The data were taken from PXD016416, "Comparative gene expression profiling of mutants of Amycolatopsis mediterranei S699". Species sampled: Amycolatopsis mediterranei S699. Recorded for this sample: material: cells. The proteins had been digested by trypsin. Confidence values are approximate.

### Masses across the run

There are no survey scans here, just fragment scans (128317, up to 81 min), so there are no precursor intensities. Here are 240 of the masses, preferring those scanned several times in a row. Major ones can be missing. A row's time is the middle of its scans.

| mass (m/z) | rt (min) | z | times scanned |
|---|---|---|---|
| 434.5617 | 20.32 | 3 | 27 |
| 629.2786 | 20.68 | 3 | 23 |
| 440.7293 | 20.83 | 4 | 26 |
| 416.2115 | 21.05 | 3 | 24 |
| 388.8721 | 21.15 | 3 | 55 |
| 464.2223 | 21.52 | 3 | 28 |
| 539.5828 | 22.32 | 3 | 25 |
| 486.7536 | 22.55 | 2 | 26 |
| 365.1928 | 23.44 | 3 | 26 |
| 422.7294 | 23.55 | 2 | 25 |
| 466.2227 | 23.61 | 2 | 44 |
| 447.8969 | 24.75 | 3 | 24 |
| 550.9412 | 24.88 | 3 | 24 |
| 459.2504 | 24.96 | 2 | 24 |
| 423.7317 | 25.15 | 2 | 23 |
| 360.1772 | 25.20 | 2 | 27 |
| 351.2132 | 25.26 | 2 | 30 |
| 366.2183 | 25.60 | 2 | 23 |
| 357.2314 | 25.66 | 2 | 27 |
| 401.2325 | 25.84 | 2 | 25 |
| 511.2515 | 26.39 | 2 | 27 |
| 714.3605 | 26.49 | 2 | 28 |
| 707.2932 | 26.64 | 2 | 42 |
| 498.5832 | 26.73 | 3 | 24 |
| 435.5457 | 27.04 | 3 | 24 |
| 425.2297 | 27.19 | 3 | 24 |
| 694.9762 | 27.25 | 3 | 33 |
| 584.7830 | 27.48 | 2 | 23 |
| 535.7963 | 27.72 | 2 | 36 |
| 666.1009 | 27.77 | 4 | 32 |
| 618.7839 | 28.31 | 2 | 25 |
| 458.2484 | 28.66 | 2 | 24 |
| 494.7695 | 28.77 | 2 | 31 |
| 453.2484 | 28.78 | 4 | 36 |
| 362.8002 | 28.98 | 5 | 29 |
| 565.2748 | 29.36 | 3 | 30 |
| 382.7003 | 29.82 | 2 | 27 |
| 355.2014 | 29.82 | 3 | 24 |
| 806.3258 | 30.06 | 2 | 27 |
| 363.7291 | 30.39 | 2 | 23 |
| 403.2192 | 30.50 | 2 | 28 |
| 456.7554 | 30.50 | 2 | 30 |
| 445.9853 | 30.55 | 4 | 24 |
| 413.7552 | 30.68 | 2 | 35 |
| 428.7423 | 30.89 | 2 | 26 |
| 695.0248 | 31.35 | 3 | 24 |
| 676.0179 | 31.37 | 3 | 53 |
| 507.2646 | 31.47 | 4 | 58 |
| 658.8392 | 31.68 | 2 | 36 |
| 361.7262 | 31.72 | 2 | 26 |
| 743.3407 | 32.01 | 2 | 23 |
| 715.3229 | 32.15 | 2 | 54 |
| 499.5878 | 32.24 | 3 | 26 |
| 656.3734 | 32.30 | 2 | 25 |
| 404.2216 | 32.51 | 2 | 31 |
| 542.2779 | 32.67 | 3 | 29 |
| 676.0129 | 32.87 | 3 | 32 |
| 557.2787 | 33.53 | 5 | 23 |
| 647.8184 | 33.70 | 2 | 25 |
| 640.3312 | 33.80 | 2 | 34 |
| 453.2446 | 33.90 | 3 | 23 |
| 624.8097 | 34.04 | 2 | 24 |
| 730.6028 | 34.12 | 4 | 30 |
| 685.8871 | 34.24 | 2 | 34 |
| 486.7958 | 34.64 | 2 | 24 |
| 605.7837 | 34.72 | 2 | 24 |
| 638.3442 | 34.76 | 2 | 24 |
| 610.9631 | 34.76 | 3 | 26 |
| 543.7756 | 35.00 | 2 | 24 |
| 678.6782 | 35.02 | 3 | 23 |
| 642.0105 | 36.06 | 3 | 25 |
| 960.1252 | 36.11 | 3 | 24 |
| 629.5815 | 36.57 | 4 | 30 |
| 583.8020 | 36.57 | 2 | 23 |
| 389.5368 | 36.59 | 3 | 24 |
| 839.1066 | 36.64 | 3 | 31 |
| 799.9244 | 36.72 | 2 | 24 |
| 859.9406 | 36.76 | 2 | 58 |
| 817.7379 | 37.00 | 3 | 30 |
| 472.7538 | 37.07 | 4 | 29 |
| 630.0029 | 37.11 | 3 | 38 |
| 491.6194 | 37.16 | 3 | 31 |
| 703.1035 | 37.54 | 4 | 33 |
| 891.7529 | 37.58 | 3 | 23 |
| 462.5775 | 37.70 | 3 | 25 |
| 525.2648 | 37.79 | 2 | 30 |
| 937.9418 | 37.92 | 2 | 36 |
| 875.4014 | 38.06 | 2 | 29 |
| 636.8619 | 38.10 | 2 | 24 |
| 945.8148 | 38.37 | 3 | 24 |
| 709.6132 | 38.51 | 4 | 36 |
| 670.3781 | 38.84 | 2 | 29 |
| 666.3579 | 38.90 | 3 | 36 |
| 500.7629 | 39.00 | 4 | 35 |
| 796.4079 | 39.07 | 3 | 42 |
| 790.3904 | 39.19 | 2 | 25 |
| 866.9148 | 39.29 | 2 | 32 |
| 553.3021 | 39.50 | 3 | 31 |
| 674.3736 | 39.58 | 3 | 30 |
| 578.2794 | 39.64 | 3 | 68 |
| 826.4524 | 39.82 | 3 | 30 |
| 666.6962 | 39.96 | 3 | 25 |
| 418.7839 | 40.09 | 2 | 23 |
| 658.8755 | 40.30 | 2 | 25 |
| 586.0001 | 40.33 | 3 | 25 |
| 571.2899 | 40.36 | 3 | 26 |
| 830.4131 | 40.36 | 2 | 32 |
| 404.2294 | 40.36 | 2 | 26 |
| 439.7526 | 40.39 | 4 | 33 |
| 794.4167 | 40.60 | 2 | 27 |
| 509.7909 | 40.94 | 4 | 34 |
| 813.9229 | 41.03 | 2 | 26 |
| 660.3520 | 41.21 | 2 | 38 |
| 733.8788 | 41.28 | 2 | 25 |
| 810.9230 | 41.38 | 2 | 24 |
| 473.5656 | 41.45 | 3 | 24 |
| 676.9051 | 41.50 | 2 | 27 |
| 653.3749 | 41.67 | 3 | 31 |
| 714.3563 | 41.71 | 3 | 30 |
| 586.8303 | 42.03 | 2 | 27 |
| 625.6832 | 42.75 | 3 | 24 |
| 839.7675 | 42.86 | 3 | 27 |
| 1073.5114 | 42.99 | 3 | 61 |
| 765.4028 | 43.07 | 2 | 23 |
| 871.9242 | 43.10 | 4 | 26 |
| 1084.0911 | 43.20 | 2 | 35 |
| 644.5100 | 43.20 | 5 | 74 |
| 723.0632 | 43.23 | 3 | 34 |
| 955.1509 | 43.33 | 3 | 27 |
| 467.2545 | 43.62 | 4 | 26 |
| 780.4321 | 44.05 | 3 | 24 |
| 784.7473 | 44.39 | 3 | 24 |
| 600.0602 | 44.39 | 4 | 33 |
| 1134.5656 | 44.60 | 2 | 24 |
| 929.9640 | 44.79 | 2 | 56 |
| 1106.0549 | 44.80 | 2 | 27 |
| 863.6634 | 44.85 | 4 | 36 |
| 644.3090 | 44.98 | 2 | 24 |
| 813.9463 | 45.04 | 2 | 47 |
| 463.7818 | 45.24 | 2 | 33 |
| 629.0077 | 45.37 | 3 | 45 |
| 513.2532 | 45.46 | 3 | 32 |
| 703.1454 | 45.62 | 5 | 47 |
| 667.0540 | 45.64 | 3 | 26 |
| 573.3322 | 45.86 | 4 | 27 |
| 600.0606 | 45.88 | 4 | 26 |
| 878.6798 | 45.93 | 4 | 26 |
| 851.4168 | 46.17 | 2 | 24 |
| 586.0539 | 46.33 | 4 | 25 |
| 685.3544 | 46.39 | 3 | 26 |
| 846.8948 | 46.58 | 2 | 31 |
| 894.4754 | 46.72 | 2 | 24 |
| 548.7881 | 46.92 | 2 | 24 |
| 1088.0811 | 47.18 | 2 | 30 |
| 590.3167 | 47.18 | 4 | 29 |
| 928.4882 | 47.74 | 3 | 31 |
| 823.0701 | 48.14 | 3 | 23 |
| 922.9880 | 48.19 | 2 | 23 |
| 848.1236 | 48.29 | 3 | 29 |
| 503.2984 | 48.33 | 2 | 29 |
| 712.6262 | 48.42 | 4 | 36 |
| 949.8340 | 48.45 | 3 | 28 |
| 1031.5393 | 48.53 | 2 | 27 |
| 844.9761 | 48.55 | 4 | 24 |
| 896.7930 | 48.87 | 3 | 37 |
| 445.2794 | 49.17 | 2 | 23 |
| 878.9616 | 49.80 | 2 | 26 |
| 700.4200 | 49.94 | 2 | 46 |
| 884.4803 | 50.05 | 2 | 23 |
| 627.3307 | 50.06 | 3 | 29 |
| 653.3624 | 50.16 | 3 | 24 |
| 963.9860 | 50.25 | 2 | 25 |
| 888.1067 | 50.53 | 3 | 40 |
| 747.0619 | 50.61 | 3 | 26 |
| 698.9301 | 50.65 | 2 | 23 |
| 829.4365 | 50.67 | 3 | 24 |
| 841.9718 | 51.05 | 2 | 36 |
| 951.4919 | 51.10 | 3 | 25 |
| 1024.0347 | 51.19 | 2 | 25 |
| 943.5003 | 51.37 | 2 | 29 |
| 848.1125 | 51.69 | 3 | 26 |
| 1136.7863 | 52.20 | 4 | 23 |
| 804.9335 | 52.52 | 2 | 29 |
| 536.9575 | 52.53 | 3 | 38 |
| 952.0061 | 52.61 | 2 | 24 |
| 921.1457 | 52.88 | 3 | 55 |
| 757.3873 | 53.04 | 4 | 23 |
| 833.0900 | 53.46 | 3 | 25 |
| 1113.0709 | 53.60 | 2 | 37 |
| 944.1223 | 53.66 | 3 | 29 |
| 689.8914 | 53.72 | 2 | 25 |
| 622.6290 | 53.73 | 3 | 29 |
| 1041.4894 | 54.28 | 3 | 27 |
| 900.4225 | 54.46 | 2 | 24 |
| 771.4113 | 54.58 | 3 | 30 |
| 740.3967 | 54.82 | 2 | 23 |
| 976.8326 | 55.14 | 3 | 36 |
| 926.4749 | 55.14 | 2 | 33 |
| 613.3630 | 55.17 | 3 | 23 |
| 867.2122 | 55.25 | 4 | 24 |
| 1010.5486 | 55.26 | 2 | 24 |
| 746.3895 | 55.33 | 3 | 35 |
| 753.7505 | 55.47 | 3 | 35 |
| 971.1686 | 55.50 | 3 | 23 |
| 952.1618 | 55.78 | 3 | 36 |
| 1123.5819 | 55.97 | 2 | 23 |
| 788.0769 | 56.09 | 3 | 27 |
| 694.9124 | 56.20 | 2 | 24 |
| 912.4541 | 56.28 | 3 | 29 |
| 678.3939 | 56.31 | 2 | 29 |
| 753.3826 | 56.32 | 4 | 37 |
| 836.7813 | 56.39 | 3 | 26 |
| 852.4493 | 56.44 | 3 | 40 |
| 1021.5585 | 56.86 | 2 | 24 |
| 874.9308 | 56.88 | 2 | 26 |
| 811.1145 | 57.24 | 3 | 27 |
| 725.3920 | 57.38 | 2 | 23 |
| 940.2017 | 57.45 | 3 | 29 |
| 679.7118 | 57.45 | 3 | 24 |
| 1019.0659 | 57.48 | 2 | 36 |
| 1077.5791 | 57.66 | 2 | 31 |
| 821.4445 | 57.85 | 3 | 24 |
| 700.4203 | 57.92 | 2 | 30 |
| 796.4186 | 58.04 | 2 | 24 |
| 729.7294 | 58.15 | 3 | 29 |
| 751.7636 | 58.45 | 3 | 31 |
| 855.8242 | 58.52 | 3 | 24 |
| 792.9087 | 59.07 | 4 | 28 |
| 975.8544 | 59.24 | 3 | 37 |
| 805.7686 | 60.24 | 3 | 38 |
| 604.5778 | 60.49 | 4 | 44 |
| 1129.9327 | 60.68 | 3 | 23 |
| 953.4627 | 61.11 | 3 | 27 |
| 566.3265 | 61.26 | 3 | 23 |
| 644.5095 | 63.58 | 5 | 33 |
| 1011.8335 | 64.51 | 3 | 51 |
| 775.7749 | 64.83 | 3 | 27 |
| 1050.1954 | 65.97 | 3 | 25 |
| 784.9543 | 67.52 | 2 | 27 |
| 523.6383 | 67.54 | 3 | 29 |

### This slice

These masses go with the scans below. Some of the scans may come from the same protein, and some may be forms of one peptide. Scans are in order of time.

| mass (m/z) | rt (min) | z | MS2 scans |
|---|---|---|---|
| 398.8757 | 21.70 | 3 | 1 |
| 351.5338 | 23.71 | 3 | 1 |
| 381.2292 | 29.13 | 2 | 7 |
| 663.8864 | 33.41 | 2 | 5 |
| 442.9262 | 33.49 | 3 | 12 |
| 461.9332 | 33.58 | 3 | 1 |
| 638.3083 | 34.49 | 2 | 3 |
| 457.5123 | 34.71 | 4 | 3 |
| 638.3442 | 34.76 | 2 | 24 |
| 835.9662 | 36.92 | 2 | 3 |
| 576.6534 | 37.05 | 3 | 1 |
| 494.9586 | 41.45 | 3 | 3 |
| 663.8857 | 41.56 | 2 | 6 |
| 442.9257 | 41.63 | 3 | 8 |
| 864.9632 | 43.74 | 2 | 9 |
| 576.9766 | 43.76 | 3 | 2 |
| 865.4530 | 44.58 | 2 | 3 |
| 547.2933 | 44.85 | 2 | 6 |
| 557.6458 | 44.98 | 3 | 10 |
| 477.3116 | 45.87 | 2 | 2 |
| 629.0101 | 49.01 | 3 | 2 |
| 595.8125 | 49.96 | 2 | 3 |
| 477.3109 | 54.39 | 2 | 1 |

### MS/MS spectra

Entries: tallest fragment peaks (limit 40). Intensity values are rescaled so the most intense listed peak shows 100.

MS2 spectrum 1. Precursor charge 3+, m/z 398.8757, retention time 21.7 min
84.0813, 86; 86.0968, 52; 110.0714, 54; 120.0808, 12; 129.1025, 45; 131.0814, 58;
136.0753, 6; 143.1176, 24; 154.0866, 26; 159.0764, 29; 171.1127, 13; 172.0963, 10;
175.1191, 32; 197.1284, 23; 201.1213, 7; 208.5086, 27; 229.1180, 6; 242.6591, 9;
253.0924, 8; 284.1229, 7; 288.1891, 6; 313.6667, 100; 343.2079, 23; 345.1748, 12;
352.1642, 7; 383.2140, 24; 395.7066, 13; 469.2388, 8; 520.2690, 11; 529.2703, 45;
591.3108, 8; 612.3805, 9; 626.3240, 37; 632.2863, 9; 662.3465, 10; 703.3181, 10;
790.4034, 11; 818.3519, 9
Peptide: KEFGAAAHAHR
Certainty: very high
Next best: n/a
Protein: DUF58 domain-containing protein (RAM_25200, A0A9R0NZJ2)
Identified fragments:
84.0813	imm(K-NH3)
110.0714	imm(H)
175.1191	y1
383.2140	y3
395.7066	y8++
120.0808	imm(F)
520.2690	y4
790.4034	y8
662.3465	y6
469.2388	y9++
591.3108	y5

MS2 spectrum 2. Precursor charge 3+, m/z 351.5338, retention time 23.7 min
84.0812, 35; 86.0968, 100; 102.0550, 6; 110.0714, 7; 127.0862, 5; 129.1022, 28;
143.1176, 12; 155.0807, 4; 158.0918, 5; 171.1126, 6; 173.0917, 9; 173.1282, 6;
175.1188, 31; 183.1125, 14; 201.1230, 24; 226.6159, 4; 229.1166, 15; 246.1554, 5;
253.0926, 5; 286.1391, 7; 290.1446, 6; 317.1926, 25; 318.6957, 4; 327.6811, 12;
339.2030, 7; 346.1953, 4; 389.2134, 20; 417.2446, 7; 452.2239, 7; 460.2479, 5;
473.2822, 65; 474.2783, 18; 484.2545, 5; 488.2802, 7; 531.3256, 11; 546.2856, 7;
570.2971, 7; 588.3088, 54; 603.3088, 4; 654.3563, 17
Peptide: AKHDLVVDR
Certainty: very high
Next best: n/a
Protein: Cobyrinic acid a,c-diamide synthase (RAM_30815, A0A9R0UBE5)
Identified fragments:
86.0968	imm(L/I)
84.0812	imm(K-NH3)
175.1188	y1
389.2134	y3
183.1125	b2-NH3
488.2802	y4
452.2239	b4
110.0714	imm(H)
290.1446	y2
158.0918	y1-NH3
226.6159	b4++

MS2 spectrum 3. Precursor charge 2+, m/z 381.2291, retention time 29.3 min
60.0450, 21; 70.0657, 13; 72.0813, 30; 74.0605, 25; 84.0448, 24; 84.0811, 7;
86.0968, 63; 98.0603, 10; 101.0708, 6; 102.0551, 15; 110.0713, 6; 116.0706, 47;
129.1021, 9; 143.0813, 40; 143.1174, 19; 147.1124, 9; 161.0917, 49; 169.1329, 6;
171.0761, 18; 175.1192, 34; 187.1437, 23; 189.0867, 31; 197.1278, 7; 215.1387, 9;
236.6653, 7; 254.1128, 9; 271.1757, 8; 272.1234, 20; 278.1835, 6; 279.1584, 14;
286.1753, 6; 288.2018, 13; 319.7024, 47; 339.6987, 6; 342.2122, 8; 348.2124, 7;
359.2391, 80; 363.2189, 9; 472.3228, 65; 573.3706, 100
Peptide: STTLALR
Certainty: very high
Next best: n/a
Protein: Small ribosomal subunit protein uS7 (rpsG, A0A9R0U656)
Identified fragments:
573.3706	y5
359.2391	y3
472.3228	y4
86.0968	imm(L/I)
161.0917	a2
175.1192	y1
189.0867	b2
74.0605	imm(T)
187.1437	internal TL-CO
60.0450	a1
272.1234	b3-H2O
171.0761	b2-H2O
288.2018	y2
215.1387	internal TL
342.2122	y3-NH3
271.1757	y2-NH3
236.6653	y4++
197.1278	internal TL-H2O
286.1753	internal TLA
278.1835	y5-H2O++

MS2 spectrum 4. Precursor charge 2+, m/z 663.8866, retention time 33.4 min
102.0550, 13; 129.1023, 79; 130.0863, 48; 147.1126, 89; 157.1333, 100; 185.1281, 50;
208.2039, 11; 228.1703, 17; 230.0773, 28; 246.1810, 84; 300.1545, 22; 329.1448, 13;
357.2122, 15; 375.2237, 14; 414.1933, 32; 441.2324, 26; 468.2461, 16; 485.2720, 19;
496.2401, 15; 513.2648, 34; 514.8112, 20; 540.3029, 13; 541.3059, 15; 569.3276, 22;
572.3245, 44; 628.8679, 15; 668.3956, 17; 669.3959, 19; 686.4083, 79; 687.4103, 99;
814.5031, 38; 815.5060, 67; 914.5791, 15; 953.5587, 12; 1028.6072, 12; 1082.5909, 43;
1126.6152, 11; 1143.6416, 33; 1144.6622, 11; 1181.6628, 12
Peptide: ALDNVKPTIEVK
Certainty: very high
Next best: n/a
Protein: Small ribosomal subunit protein uS7 (rpsG, A0A9R0U656)
Identified fragments:
157.1333	a2
147.1126	y1
246.1810	y2
129.1023	y1-H2O
686.4083	y6
185.1281	b2
130.0863	y1-NH3
572.3245	y5-NH3
814.5031	y7
513.2648	b5
414.1933	b4
230.0773	internal DN
441.2324	internal PTIE
300.1545	b3
485.2720	a5
668.3956	y6-H2O
228.1703	y2-H2O
357.2122	y3-H2O
496.2401	b5-NH3
375.2237	y3
102.0550	imm(E)
329.1448	internal DNV
540.3029	internal PTIEV

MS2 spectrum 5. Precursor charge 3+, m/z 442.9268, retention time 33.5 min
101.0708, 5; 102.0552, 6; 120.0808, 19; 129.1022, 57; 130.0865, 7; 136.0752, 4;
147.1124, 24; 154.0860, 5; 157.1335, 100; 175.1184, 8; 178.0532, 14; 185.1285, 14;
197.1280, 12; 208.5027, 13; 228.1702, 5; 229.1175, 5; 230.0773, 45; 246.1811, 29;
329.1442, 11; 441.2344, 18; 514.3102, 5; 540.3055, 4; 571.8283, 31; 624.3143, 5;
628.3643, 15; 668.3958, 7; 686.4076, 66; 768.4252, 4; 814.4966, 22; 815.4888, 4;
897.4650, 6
The same neutral mass as scan 4, in a different charge state and at about the same time. The peaks in common include that scan's b2, y1, y2, y6 and y7.
Peptide: ALDNVKPTIEVK
Certainty: very high
Next best: n/a
Protein: Small ribosomal subunit protein uS7 (rpsG, A0A9R0U656)
Identified fragments:
157.1335	a2
686.4076	y6
129.1022	y1-H2O
230.0773	internal DN
571.8283	y10++
246.1811	y2
147.1124	y1
814.4966	y7
441.2344	internal PTIE
628.3643	y11++
185.1285	b2
329.1442	internal DNV
130.0865	y1-NH3
668.3958	y6-H2O
102.0552	imm(E)
514.3102	y9++
228.1702	y2-H2O
229.1175	internal LD
540.3055	internal PTIEV

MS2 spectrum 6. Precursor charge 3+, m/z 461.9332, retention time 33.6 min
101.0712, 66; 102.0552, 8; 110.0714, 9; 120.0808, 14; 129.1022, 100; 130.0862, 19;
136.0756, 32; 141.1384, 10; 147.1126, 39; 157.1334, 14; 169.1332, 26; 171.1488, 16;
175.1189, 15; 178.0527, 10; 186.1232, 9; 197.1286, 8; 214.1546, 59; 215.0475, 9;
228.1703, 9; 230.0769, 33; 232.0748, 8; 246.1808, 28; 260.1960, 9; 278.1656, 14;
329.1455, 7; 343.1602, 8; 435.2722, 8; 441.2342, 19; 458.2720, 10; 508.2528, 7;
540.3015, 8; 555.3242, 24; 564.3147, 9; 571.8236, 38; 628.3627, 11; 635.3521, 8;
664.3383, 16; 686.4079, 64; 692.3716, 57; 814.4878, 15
Against scan 4, the neutral mass is about 57.02 Da heavier. The peaks in common include that scan's y1, y2 and y6.
Peptide: [Carbamidomethyl]-ALDNVKPTIEVK
Certainty: high
Next best: n/a
Protein: Small ribosomal subunit protein uS7 (rpsG, A0A9R0U656)
Identified fragments:
129.1022	y1-H2O
101.0712	a1
686.4079	y6
214.1546	a2
147.1126	y1
571.8236	y10++
246.1808	y2
441.2342	internal PTIE
130.0862	y1-NH3
628.3627	y11++
228.1703	y2-H2O
343.1602	internal LDN
540.3015	internal PTIEV
102.0552	imm(E)
329.1455	internal DNV

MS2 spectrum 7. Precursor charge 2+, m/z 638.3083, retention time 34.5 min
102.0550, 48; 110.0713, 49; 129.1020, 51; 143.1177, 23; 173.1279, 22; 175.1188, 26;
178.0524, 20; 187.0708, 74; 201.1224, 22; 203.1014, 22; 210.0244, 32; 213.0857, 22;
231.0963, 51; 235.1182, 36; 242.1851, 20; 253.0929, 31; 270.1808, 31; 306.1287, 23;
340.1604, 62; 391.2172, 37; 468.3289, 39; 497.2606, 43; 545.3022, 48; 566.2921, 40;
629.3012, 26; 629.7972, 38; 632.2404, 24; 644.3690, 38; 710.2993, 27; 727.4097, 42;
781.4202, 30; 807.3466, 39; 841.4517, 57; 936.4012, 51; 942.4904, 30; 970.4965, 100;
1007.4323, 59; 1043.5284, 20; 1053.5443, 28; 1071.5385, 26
Peptide: LRVVGSDGGETEG
Certainty: high
Next best: n/a
Protein: Cobyrinic acid a,c-diamide synthase (RAM_30815, A0A9R0UBE5)
Identified fragments:
970.4965	b10
187.0708	y2-H2O
841.4517	b9
102.0550	imm(E)
727.4097	b7
468.3289	b4
629.7972	p-NH3++
1071.5385	b11
629.3012	p-H2O++
306.1287	y3

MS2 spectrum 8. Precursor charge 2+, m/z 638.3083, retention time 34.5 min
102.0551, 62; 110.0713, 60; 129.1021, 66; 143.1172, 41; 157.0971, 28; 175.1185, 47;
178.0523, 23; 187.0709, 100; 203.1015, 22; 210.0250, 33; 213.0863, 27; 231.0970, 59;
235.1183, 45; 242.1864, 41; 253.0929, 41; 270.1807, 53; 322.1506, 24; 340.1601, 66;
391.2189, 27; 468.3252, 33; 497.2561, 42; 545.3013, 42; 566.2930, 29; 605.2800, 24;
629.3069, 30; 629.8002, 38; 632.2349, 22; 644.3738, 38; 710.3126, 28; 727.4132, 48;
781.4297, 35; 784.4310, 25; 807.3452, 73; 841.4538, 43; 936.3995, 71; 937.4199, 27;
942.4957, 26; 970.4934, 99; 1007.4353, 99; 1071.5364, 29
Same precursor as scan 7 and at about the same time. The peaks in common include that scan's b4, b7, b9, b10 and b11.
Peptide: LRVVGSDGGETEG
Certainty: high
Next best: n/a
Protein: Cobyrinic acid a,c-diamide synthase (RAM_30815, A0A9R0UBE5)
Identified fragments:
187.0709	y2-H2O
970.4934	b10
102.0551	imm(E)
727.4132	b7
841.4538	b9
629.8002	p-NH3++
468.3252	b4
629.3069	p-H2O++
1071.5364	b11
942.4957	a10
784.4310	b8

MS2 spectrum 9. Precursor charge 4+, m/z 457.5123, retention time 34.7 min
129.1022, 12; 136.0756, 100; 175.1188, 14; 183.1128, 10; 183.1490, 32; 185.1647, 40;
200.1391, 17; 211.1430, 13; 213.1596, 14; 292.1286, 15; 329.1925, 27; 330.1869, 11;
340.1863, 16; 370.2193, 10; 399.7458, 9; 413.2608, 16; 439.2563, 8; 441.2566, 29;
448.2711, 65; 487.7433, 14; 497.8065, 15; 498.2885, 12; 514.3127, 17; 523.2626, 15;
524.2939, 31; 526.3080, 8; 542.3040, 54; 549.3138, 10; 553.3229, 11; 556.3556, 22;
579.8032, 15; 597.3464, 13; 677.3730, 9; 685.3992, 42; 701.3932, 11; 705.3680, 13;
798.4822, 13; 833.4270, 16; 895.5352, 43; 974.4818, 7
Peptide: RVGGATYQVPIEVKPGR
Certainty: very high
Next best: n/a
Protein: Small ribosomal subunit protein uS7 (rpsG, A0A9R0U656)
Identified fragments:
136.0756	imm(Y)
448.2711	y8++
542.3040	b6
895.5352	y8
685.3992	y6
183.1490	internal PI-CO
524.2939	b6-H2O
441.2566	b5
329.1925	y3
556.3556	y5
514.3127	a6
340.1863	internal PIE
413.2608	a5
833.4270	b8
497.8065	y9++
292.1286	internal YQ
175.1188	y1
798.4822	y7
211.1430	internal PI
705.3680	b7
553.3229	y10-NH3++
370.2193	b4
399.7458	y7++
677.3730	a7
439.2563	internal VPIE

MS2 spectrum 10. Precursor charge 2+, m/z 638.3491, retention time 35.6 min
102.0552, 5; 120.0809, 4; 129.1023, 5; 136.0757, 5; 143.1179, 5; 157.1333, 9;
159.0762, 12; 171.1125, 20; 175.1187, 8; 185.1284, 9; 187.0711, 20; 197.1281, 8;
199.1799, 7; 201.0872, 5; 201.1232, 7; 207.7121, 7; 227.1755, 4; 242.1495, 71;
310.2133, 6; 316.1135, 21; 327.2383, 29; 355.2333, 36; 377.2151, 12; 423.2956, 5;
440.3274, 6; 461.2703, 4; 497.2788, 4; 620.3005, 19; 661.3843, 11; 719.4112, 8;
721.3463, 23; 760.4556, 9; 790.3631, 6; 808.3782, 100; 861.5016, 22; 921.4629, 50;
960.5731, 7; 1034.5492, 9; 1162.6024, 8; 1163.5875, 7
Peptide: IGALISTGADTTR
Certainty: very high
Next best: n/a
Protein: DUF58 domain-containing protein (RAM_25200, A0A9R0NZJ2)
Identified fragments:
808.3782	y8
242.1495	b3
921.4629	y9
355.2333	b4
327.2383	a4
721.3463	y7
171.1125	b2
620.3005	y6
159.0762	internal TG
377.2151	y3
1034.5492	y10
157.1333	internal AL-CO
185.1284	internal AL
175.1187	y1
1162.6024	y12
199.1799	internal LI-CO
201.1232	internal IS
790.3631	y8-H2O
143.1179	a2
227.1755	internal LI
Probable co-eluting peptide: DAEVTVTVQSVK, 2+, precursor 638.34. Ions: b2 187.0711, b3 316.1135, y4 461.2703, y6 661.3843, y7 760.4556, y8 861.5016, y9 960.5731

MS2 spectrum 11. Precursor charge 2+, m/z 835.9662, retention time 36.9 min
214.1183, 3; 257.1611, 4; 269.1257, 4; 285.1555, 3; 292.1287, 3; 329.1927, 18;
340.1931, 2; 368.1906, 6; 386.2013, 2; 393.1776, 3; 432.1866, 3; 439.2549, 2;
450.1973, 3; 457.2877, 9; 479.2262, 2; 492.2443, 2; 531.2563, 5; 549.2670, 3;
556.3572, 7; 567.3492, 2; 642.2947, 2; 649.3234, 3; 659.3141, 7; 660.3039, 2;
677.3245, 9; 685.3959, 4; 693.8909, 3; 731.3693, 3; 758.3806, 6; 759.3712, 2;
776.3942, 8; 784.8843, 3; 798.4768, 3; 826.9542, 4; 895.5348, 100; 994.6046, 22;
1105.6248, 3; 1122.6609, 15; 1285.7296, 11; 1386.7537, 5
Compared with scan 9, this peptide measures about 156.10 Da lighter. The peaks in common include that scan's y3, y5, y6, y7 and y8. Moved by the same mass: scan 9's b4 to 214.1183 (b3 here), b5 to 285.1555 (b4 here), b6 to 386.2013 (b5 here), b7 to 549.2670 (b6 here), b8 to 677.3245 (b7 here).
Peptide: VGGATYQVPIEVKPGR
Certainty: very high
Next best: n/a
Protein: Small ribosomal subunit protein uS7 (rpsG, A0A9R0U656)
Identified fragments:
895.5348	y8
994.6046	y9
329.1927	y3
1122.6609	y10
1285.7296	y11
457.2877	y4
677.3245	b7
776.3942	b8
556.3572	y5
659.3141	b7-H2O
758.3806	b8-H2O
368.1906	b5-H2O
531.2563	b6-H2O
685.3959	y6
257.1611	a4
826.9542	p-H2O++
393.1776	internal TYQ
292.1287	internal YQ
285.1555	b4
1105.6248	y10-NH3
549.2670	b6
214.1183	b3
798.4768	y7
693.8909	y12++
439.2549	internal VPIE
567.3492	internal PIEVK
759.3712	b8-NH3
492.2443	internal TYQV
660.3039	b7-NH3
386.2013	b5

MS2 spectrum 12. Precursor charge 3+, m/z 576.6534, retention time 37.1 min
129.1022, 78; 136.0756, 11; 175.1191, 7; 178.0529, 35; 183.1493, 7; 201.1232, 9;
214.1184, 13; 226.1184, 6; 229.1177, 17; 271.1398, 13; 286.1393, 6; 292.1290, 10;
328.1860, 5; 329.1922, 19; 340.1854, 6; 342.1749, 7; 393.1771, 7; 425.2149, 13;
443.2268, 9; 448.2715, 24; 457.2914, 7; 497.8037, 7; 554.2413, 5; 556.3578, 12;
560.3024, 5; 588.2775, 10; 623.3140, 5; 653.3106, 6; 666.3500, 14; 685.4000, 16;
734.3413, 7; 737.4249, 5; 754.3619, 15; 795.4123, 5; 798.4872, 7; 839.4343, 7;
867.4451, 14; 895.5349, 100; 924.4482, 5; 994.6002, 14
Against scan 11, the neutral mass is about 57.02 Da heavier. Shared peaks include scan 11's y3, y4, y5, y6, y7, y8 and y9. Shifted by that mass: that scan's b3 to 271.1398, b4 to 342.1749, b5 to 443.2268, b7 to 734.3413.
Peptide: [Carbamidomethyl]-VGGATYQVPIEVKPGR
Certainty: moderate
Next best: n/a
Protein: Small ribosomal subunit protein uS7 (rpsG, A0A9R0U656), if the peptide is right
Identified fragments:
895.5349	y8
129.1022	a1
448.2715	y8++
329.1922	y3
229.1177	internal EV
685.4000	y6
994.6002	y9
425.2149	b5-H2O
214.1184	b2
271.1398	b3
556.3578	y5
136.0756	imm(Y)
292.1290	internal YQ
588.2775	b6-H2O
201.1232	internal EV-CO
443.2268	b5
393.1771	internal TYQ
457.2914	y4
175.1191	y1
342.1749	b4
497.8037	y9++
798.4872	y7
734.3413	b7
340.1854	internal PIE

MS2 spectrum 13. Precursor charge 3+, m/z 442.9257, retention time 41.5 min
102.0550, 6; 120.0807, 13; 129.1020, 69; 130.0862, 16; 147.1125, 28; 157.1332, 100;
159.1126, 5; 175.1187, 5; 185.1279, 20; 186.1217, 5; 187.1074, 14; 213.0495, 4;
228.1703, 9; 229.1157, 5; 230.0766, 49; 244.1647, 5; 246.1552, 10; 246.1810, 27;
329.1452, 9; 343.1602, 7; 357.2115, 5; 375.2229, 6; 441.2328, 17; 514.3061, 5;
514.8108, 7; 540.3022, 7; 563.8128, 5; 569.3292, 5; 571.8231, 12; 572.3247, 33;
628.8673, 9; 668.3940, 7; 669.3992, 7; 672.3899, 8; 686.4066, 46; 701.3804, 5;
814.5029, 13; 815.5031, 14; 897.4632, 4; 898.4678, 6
The same precursor as scan 5, but 8 min later. The peaks in common include scan 5's b2, y1, y2, y6, y7, y9++ and y10++.
Peptide: ALDNVKPTIEVK
Certainty: very high
Next best: n/a
Protein: Small ribosomal subunit protein uS7 (rpsG, A0A9R0U656)
Identified fragments:
157.1332	a2
129.1020	y1-H2O
230.0766	internal DN
686.4066	y6
572.3247	y5-NH3
147.1125	y1
246.1810	y2
185.1279	b2
441.2328	internal PTIE
130.0862	y1-NH3
814.5029	y7
571.8231	y10++
228.1703	y2-H2O
329.1452	internal DNV
343.1602	internal LDN
540.3022	internal PTIEV
668.3940	y6-H2O
102.0550	imm(E)
375.2229	y3
514.3061	y9++
357.2115	y3-H2O
229.1157	internal LD

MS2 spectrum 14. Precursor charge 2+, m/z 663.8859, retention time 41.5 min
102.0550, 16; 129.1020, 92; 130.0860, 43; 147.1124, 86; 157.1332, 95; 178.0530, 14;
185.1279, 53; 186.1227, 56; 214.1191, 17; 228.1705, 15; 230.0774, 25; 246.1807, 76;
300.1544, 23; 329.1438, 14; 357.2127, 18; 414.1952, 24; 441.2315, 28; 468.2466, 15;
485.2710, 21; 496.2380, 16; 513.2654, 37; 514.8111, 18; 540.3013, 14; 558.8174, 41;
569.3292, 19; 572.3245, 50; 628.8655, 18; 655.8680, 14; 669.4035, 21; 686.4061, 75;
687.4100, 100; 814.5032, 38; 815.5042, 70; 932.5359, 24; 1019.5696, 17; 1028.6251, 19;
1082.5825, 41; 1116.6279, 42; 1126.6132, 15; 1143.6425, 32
Same neutral mass as scan 5, at another charge, but 8 min later. Shared peaks include that scan's b2, y1, y2, y6 and y7.
Peptide: ALDNVKPTIEVK
Certainty: very high
Next best: n/a
Protein: Small ribosomal subunit protein uS7 (rpsG, A0A9R0U656)
Identified fragments:
157.1332	a2
129.1020	y1-H2O
147.1124	y1
246.1807	y2
686.4061	y6
186.1227	internal NV-CO
185.1279	b2
572.3245	y5-NH3
130.0860	y1-NH3
814.5032	y7
513.2654	b5
441.2315	internal PTIE
230.0774	internal DN
414.1952	b4
300.1544	b3
485.2710	a5
357.2127	y3-H2O
214.1191	internal NV
496.2380	b5-NH3
102.0550	imm(E)
228.1705	y2-H2O
540.3013	internal PTIEV
329.1438	internal DNV

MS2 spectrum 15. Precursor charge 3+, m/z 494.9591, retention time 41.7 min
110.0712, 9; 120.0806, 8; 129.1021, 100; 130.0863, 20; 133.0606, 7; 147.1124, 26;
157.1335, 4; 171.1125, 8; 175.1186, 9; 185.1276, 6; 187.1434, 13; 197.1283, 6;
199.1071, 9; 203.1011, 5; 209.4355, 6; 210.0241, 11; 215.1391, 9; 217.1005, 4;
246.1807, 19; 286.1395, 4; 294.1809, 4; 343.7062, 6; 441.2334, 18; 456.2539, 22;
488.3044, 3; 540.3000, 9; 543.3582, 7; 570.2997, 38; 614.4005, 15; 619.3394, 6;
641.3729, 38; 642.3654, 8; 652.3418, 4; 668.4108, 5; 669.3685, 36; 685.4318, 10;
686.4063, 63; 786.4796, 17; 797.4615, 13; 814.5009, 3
Compared with scan 6, this peptide measures about 99.08 Da heavier. Recurring here: scan 6's y1, y2 and y6.
Peptide: RALDNVKPTIEVK
Certainty: very high
Next best: n/a
Protein: Small ribosomal subunit protein uS7 (rpsG, A0A9R0U656)
Identified fragments:
129.1021	y1-H2O
686.4063	y6
570.2997	b5
641.3729	a6
669.3685	b6
147.1124	y1
456.2539	b4
130.0863	y1-NH3
246.1807	y2
441.2334	internal PTIE
187.1434	internal TI-CO
797.4615	b7
199.1071	internal PT
215.1391	internal TI
540.3000	internal PTIEV
171.1125	internal PT-CO
343.7062	y6++
185.1276	internal AL
197.1283	internal TI-H2O
619.3394	b11++
157.1335	internal AL-CO
652.3418	b6-NH3
814.5009	y7
488.3044	y4
Probable co-eluting peptide: TTTAAALALR, 2+, precursor 494.79. Ions: y1 175.1186, b2 203.1011, y5 543.3582, y6 614.4005, y7 685.4318, y8 786.4796

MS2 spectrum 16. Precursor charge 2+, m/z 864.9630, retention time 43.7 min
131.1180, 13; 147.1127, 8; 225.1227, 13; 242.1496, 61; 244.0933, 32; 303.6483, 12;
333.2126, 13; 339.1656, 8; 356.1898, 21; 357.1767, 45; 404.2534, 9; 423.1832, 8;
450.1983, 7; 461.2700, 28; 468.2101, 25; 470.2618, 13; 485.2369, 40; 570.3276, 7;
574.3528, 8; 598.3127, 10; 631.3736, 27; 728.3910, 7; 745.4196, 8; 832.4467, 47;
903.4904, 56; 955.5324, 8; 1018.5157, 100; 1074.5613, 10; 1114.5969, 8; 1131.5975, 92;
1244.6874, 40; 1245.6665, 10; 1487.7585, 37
Peptide: LQNELLDASNGLGASVK
Certainty: very high
Next best: n/a
Protein: Small ribosomal subunit protein uS7 (rpsG, A0A9R0U656)
Identified fragments:
1018.5157	y11
1131.5975	y12
242.1496	b2
903.4904	y10
832.4467	y9
357.1767	internal NEL
1244.6874	y13
485.2369	b4
1487.7585	y15
244.0933	internal NE
461.2700	y5
631.3736	y7
468.2101	b4-NH3
356.1898	b3
470.2618	internal NELL
225.1227	b2-NH3
333.2126	y3
598.3127	b5
404.2534	y4
574.3528	y6
147.1127	y1
745.4196	y8
339.1656	b3-NH3
728.3910	y8-NH3
570.3276	a5

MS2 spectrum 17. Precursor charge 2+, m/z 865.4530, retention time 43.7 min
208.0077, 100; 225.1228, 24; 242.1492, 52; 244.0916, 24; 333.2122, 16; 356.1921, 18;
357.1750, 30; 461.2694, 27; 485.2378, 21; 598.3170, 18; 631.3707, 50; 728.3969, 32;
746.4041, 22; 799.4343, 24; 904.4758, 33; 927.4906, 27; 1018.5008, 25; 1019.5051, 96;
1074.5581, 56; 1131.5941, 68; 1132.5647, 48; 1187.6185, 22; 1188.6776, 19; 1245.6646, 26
Against scan 16, this peptide measures about 0.98 Da heavier. Shared peaks include scan 16's b2, b3, b4, b5, y3, y5 and y7. Shifted by that mass: scan 16's y8 to 746.4041, y10 to 904.4758, y11 to 1019.5051, y12 to 1132.5647, y13 to 1245.6646.
Peptide: LQNELLDASN[Deamidated]GLGASVK
Certainty: very high
Next best: n/a
Protein: Small ribosomal subunit protein uS7 (rpsG, A0A9R0U656)
Identified fragments:
1019.5051	y11
242.1492	b2
631.3707	y7
1132.5647	y12
904.4758	y10
728.3969	y8-H2O
357.1750	internal NEL
461.2694	y5
1245.6646	y13
225.1228	b2-NH3
244.0916	internal NE
746.4041	y8
485.2378	b4
356.1921	b3
598.3170	b5
333.2122	y3

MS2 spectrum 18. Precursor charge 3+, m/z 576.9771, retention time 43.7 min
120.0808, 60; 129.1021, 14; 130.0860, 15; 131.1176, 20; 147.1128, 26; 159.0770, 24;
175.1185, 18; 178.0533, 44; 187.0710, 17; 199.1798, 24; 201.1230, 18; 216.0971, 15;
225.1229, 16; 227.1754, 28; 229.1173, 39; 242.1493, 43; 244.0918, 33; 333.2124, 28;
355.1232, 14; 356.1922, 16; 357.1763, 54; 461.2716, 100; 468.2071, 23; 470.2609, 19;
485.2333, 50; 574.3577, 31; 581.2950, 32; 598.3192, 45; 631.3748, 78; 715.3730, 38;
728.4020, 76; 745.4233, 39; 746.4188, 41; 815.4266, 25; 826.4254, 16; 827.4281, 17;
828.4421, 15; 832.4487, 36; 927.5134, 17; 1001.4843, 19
The same neutral mass as scan 16, at another charge and at about the same time. Recurring here: scan 16's b5, y1, y3, y5, y6, y7, y8 and y9.
Peptide: LQNELLDASNGLGASVK
Certainty: very high
Next best: n/a
Protein: Small ribosomal subunit protein uS7 (rpsG, A0A9R0U656)
Identified fragments:
461.2716	y5
631.3748	y7
728.4020	y8-NH3
357.1763	internal NEL
485.2333	b4
598.3192	b5
242.1493	b2
745.4233	y8
229.1173	internal LD
832.4487	y9
244.0918	internal NE
581.2950	b5-NH3
574.3577	y6
333.2124	y3
227.1754	internal LL
147.1128	y1
815.4266	y9-NH3
159.0770	internal AS
199.1798	internal LL-CO
468.2071	b4-NH3
470.2609	internal NELL
1001.4843	y11-NH3
201.1230	internal LD-CO
827.4281	b7 isotope
187.0710	internal DA
826.4254	b7
356.1922	b3
225.1229	b2-NH3
130.0860	y1-NH3
216.0971	internal GAS
129.1021	y1-H2O

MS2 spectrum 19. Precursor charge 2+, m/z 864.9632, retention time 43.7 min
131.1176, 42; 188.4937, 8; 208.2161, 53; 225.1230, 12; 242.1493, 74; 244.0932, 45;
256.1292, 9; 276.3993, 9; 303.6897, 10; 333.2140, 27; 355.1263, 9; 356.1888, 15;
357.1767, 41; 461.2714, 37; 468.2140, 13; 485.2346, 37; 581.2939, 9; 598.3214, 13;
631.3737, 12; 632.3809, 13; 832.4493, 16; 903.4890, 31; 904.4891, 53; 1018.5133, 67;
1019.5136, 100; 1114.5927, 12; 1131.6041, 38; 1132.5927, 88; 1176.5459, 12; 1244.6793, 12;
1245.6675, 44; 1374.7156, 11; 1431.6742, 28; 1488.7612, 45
Same precursor as scan 16 and at about the same time. Recurring here: scan 16's y3, y5, y7, y9, y10, y11, y12 and y13.
Peptide: LQNELLDASNGLGASVK
Certainty: very high
Next best: n/a
Protein: Small ribosomal subunit protein uS7 (rpsG, A0A9R0U656)
Identified fragments:
242.1493	b2
1018.5133	y11
244.0932	internal NE
357.1767	internal NEL
1131.6041	y12
485.2346	b4
461.2714	y5
903.4890	y10
333.2140	y3
832.4493	y9
356.1888	b3
468.2140	b4-NH3
598.3214	b5
631.3737	y7
225.1230	b2-NH3
1244.6793	y13
581.2939	b5-NH3

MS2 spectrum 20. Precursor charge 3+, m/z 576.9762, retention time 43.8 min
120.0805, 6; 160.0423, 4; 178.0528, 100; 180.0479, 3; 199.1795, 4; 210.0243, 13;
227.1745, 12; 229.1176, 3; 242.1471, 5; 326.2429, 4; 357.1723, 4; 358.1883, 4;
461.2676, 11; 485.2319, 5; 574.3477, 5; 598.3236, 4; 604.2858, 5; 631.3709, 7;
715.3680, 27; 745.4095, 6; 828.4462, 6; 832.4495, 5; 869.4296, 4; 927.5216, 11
The same precursor as scan 18 and at about the same time. Shared peaks include that scan's b2, b4, b5, y5, y6, y7, y8 and y9.
Peptide: LQNELLDASNGLGASVK
Certainty: very high
Next best: n/a
Protein: Small ribosomal subunit protein uS7 (rpsG, A0A9R0U656)
Identified fragments:
461.2676	y5
631.3709	y7
745.4095	y8
485.2319	b4
832.4495	y9
574.3477	y6
242.1471	b2
598.3236	b5

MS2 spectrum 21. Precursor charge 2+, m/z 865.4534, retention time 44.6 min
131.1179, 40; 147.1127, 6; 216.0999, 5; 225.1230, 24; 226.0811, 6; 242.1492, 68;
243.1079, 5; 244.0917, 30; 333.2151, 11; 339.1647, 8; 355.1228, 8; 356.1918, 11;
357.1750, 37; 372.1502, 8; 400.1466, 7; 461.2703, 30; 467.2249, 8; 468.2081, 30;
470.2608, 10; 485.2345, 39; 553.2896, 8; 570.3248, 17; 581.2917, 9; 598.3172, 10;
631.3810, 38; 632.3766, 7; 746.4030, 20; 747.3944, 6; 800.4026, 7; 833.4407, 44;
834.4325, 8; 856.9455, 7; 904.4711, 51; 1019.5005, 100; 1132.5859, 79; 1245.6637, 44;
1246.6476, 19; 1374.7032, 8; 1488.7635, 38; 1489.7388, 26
The same precursor as scan 17. Shared peaks include that scan's y3, y5, y7, y8, y10, y11, y12 and y13.
Peptide: LQNELLDASN[Deamidated]GLGASVK
Certainty: very high
Next best: n/a
Protein: Small ribosomal subunit protein uS7 (rpsG, A0A9R0U656)
Identified fragments:
1019.5005	y11
1132.5859	y12
242.1492	b2
904.4711	y10
1245.6637	y13
833.4407	y9
485.2345	b4
1488.7635	y15
631.3810	y7
357.1750	internal NEL
468.2081	b4-NH3
244.0917	internal NE
461.2703	y5
225.1230	b2-NH3
746.4030	y8
570.3248	a5
356.1918	b3
333.2151	y3
470.2608	internal NELL
598.3172	b5
581.2917	b5-NH3
372.1502	internal QNE
1374.7032	y14
467.2249	b4-H2O
339.1647	b3-NH3
800.4026	y16-NH3++
856.9455	p-NH3++
147.1127	y1
226.0811	internal NE-H2O
243.1079	internal QN

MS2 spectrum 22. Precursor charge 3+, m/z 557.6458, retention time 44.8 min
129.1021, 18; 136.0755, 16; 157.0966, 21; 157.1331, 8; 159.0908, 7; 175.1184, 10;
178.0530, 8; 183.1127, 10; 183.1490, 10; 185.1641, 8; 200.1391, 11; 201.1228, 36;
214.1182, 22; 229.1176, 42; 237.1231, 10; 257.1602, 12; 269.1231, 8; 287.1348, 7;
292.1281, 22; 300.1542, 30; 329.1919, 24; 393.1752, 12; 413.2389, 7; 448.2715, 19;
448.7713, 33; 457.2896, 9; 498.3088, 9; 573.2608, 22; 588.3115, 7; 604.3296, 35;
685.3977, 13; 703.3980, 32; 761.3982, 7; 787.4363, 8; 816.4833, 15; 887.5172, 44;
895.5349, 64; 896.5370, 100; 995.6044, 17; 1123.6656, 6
The same neutral mass as scan 11, at another charge, but 8 min later. Recurring here: that scan's b3, y3, y4, y6 and y8.
Peptide: VGGATYQVPIEVKPGR
Certainty: high
Next best: n/a
Protein: Small ribosomal subunit protein uS7 (rpsG, A0A9R0U656)
Identified fragments:
895.5349	y8
329.1919	y3
214.1182	b3
157.0966	b2
448.2715	y8++
129.1021	a2
136.0755	imm(Y)
685.3977	y6
393.1752	internal TYQ
175.1184	y1
457.2896	y4
287.1348	internal GGAT

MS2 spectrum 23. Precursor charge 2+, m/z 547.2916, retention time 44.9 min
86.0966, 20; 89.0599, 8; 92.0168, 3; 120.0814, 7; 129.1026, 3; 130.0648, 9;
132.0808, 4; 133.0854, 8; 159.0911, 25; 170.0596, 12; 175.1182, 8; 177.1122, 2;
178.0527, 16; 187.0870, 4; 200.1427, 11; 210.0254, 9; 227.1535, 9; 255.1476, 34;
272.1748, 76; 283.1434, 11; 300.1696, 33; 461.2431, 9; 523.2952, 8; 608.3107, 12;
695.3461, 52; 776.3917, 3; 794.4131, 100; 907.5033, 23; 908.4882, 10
Peptide: WLVSFSQAR
Certainty: very high
Next best: n/a
Protein: Small ribosomal subunit protein uS7 (rpsG, A0A9R0U656)
Identified fragments:
794.4131	y7
272.1748	a2
695.3461	y6
300.1696	b2
159.0911	imm(W)
907.5033	y8
86.0966	imm(L/I)
608.3107	y5
461.2431	y4
175.1182	y1
120.0814	imm(F)

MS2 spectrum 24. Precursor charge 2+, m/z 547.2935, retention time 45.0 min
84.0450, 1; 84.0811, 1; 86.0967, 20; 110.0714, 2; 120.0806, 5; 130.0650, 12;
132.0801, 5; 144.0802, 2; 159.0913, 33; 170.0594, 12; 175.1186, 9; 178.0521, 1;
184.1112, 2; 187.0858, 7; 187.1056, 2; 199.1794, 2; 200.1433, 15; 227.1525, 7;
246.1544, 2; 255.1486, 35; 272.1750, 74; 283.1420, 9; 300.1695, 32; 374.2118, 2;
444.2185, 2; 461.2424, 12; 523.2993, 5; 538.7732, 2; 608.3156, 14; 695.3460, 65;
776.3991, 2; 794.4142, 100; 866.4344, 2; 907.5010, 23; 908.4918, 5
The same precursor as scan 23 and at about the same time. Shared peaks include that scan's b2, y1, y4, y5, y6, y7 and y8.
Peptide: WLVSFSQAR
Certainty: very high
Next best: n/a
Protein: Small ribosomal subunit protein uS7 (rpsG, A0A9R0U656)
Identified fragments:
794.4142	y7
272.1750	a2
695.3460	y6
159.0913	imm(W)
300.1695	b2
907.5010	y8
86.0967	imm(L/I)
608.3156	y5
461.2424	y4
175.1186	y1
120.0806	imm(F)
246.1544	y2
776.3991	y7-H2O
187.1056	internal VS
444.2185	y4-NH3
538.7732	p-NH3++
374.2118	y3
84.0450	imm(Q-NH3)

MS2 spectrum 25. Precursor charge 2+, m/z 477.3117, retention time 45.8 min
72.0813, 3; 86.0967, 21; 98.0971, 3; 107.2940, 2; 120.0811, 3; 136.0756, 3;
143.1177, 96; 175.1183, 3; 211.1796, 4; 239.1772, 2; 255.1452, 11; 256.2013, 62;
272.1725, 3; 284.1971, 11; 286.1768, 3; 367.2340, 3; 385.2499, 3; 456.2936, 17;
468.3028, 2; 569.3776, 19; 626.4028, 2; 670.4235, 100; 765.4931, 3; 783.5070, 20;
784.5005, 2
Peptide: GLLTLPIAR
Certainty: very high
Next best: n/a
Protein: NADPH:quinone reductase and related Zn-dependent oxidoreductase (RAM_34135, A0A9R0UC16)
Identified fragments:
670.4235	y6
143.1177	a2
256.2013	a3
86.0967	imm(L/I)
783.5070	y7
569.3776	y5
456.2936	y4
284.1971	b3
385.2499	b4
175.1183	y1
765.4931	y7-H2O
367.2340	b4-H2O
468.3028	p-H2O++

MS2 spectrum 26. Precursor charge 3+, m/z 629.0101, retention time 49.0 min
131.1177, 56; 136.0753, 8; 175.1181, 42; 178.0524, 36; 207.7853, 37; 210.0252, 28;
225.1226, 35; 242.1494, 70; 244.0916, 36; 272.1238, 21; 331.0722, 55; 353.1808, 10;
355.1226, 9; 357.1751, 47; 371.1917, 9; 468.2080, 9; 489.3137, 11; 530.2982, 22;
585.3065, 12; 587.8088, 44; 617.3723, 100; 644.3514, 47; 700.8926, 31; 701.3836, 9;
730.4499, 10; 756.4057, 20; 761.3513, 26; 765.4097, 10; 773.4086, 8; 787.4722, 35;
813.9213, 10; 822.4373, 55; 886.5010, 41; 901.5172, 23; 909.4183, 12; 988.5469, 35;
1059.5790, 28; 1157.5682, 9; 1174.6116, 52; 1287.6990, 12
Against scan 19, this peptide measures about 156.10 Da heavier. Shared peaks include that scan's b2. Shifted by that mass: that scan's y3 to 489.3137 (y4 here), y5 to 617.3723 (y6 here), y7 to 787.4722 (y8 here), y9 to 988.5469 (y10 here), y10 to 1059.5790 (y11 here).
Peptide: LQNELLDASNGLGASVKR
Certainty: very high
Next best: n/a
Protein: Small ribosomal subunit protein uS7 (rpsG, A0A9R0U656)
Identified fragments:
617.3723	y6
242.1494	b2
822.4373	y16++
1174.6116	y12
357.1751	internal NEL
644.3514	y13++
587.8088	y12++
175.1181	y1
244.0916	internal NE
225.1226	b2-NH3
988.5469	y10
787.4722	y8
700.8926	y14++
1059.5790	y11
901.5172	y9
530.2982	y11++
756.4057	y15-H2O++
1287.6990	y13
489.3137	y4
765.4097	y15++
813.9213	y16-NH3++
730.4499	y7
1157.5682	y12-NH3
468.2080	b4-NH3

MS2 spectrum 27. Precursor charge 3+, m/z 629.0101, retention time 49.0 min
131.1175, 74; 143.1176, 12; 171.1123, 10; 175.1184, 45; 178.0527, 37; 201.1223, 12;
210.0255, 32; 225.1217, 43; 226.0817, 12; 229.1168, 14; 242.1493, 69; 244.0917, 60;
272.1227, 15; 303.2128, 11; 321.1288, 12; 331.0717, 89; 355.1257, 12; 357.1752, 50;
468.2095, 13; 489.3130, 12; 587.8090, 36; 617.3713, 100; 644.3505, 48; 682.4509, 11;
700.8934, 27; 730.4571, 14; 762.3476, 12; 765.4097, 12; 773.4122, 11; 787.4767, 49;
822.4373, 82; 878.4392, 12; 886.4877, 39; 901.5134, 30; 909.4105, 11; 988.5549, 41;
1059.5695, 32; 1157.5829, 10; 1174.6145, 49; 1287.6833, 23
The same precursor as scan 26 and at about the same time. Recurring here: scan 26's y9, y10, y12, y12++, y13++, y14++, y15++ and y16++.
Peptide: LQNELLDASNGLGASVKR
Certainty: very high
Next best: n/a
Protein: Small ribosomal subunit protein uS7 (rpsG, A0A9R0U656)
Identified fragments:
617.3713	y6
822.4373	y16++
242.1493	b2
244.0917	internal NE
357.1752	internal NEL
1174.6145	y12
787.4767	y8
644.3505	y13++
175.1184	y1
225.1217	b2-NH3
988.5549	y10
587.8090	y12++
901.5134	y9
700.8934	y14++
229.1168	internal LD
730.4571	y7
468.2095	b4-NH3
489.3130	y4
143.1176	internal GL-CO
201.1223	internal LD-CO
765.4097	y15++
226.0817	internal NE-H2O
303.2128	y2
171.1123	internal GL
1157.5829	y12-NH3

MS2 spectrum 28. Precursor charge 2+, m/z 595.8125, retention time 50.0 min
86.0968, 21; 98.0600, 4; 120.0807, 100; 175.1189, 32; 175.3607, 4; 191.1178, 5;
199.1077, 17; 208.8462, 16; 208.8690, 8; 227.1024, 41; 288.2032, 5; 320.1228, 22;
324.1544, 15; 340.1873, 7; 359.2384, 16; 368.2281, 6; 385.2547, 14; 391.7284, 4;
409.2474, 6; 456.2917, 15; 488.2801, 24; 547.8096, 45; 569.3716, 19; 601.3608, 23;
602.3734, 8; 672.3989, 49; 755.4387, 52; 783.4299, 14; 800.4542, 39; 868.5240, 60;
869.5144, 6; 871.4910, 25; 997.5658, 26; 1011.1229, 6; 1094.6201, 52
Peptide: GDFAQALEALR
Certainty: very high
Next best: n/a
Protein: DUF58 domain-containing protein (RAM_25200, A0A9R0NZJ2)
Identified fragments:
120.0807	imm(F)
672.3989	y6
800.4542	y7
175.1189	y1
871.4910	y8
488.2801	y4
601.3608	y5
320.1228	b3
86.0968	imm(L/I)
359.2384	y3
783.4299	y7-NH3
288.2032	y2
391.7284	y7-H2O++

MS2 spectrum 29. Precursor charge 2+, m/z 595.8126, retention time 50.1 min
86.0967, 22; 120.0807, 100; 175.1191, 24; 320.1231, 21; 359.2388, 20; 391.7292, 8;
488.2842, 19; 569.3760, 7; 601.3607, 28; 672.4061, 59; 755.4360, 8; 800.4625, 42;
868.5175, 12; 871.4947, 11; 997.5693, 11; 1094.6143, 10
Same precursor as scan 28 and at about the same time. Recurring here: scan 28's b3, y1, y3, y4, y5, y6, y7 and y8.
Peptide: GDFAQALEALR
Certainty: very high
Next best: n/a
Protein: DUF58 domain-containing protein (RAM_25200, A0A9R0NZJ2)
Identified fragments:
120.0807	imm(F)
672.4061	y6
800.4625	y7
601.3607	y5
175.1191	y1
86.0967	imm(L/I)
320.1231	b3
359.2388	y3
488.2842	y4
871.4947	y8
391.7292	y7-H2O++

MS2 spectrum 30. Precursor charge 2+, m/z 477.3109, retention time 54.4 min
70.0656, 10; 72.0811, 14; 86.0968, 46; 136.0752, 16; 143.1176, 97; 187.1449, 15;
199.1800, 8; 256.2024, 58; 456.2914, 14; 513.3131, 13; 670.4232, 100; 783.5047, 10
The same precursor as scan 25, but 9 min later. Recurring here: scan 25's y4, y6 and y7.
Peptide: GLLTLPIAR
Certainty: high
Next best: n/a
Protein: NADPH:quinone reductase and related Zn-dependent oxidoreductase (RAM_34135, A0A9R0UC16)
Identified fragments:
670.4232	y6
143.1176	a2
256.2024	a3
86.0968	imm(L/I)
456.2914	y4
70.0656	imm(P)
783.5047	y7

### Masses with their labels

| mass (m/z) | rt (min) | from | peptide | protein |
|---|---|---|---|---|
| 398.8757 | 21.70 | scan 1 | KEFGAAAHAHR | DUF58 domain-containing protein (A0A9R0NZJ2) |
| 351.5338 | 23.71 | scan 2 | AKHDLVVDR | Cobyrinic acid a,c-diamide synthase (A0A9R0UBE5) |
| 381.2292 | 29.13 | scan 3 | STTLALR | rpsG |
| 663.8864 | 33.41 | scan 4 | ALDNVKPTIEVK | rpsG |
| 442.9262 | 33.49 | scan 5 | ALDNVKPTIEVK | rpsG |
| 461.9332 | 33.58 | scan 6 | [Carbamidomethyl]-ALDNVKPTIEVK | rpsG |
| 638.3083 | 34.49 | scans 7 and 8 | LRVVGSDGGETEG | Cobyrinic acid a,c-diamide synthase (A0A9R0UBE5) |
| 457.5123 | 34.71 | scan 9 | RVGGATYQVPIEVKPGR | rpsG |
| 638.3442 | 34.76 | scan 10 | IGALISTGADTTR | DUF58 domain-containing protein (A0A9R0NZJ2) |
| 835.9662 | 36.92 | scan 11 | VGGATYQVPIEVKPGR | rpsG |
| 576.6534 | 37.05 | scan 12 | [Carbamidomethyl]-VGGATYQVPIEVKPGR (uncertain) | rpsG, if the peptide is right |
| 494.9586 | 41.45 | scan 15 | RALDNVKPTIEVK | rpsG |
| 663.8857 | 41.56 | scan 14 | ALDNVKPTIEVK | rpsG |
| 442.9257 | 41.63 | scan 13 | ALDNVKPTIEVK | rpsG |
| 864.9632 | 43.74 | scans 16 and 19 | LQNELLDASNGLGASVK | rpsG |
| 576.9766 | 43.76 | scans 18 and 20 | LQNELLDASNGLGASVK | rpsG |
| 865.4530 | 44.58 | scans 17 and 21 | LQNELLDASN[Deamidated]GLGASVK | rpsG |
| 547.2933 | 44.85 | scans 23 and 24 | WLVSFSQAR | rpsG |
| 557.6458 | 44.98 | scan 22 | VGGATYQVPIEVKPGR | rpsG |
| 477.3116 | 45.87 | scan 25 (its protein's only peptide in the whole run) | GLLTLPIAR | NADPH:quinone reductase and related Zn-dependent oxidoreductase (A0A9R0UC16) (rests on one peptide) |
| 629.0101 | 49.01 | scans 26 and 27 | LQNELLDASNGLGASVKR | rpsG |
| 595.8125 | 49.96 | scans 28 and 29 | GDFAQALEALR | DUF58 domain-containing protein (A0A9R0NZJ2) |
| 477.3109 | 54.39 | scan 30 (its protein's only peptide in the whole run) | GLLTLPIAR | NADPH:quinone reductase and related Zn-dependent oxidoreductase (A0A9R0UC16) (rests on one peptide) |

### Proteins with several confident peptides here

- Scans 1, 10, 28 and 29: 3 peptides of DUF58 domain-containing protein (RAM_25200, A0A9R0NZJ2). These scans cover residues 136-148, 177-187 and 261-271 of its 314 residues.
- Scans 2, 7 and 8: 2 peptides of Cobyrinic acid a,c-diamide synthase (RAM_30815, A0A9R0UBE5). These scans cover residues 91-99 and 127-139 of its 139 residues.
- Scans 3, 4, 5, 6, 9, 11, 13, 14, 15, 16, 17, 18, 19, 20, 21, 22, 23, 24, 26 and 27: 8 peptides of Small ribosomal subunit protein uS7 (rpsG, A0A9R0U656). These scans cover residues 64-76, 79-111 and 120-137 of its 156 residues. Scan 12 may belong here too.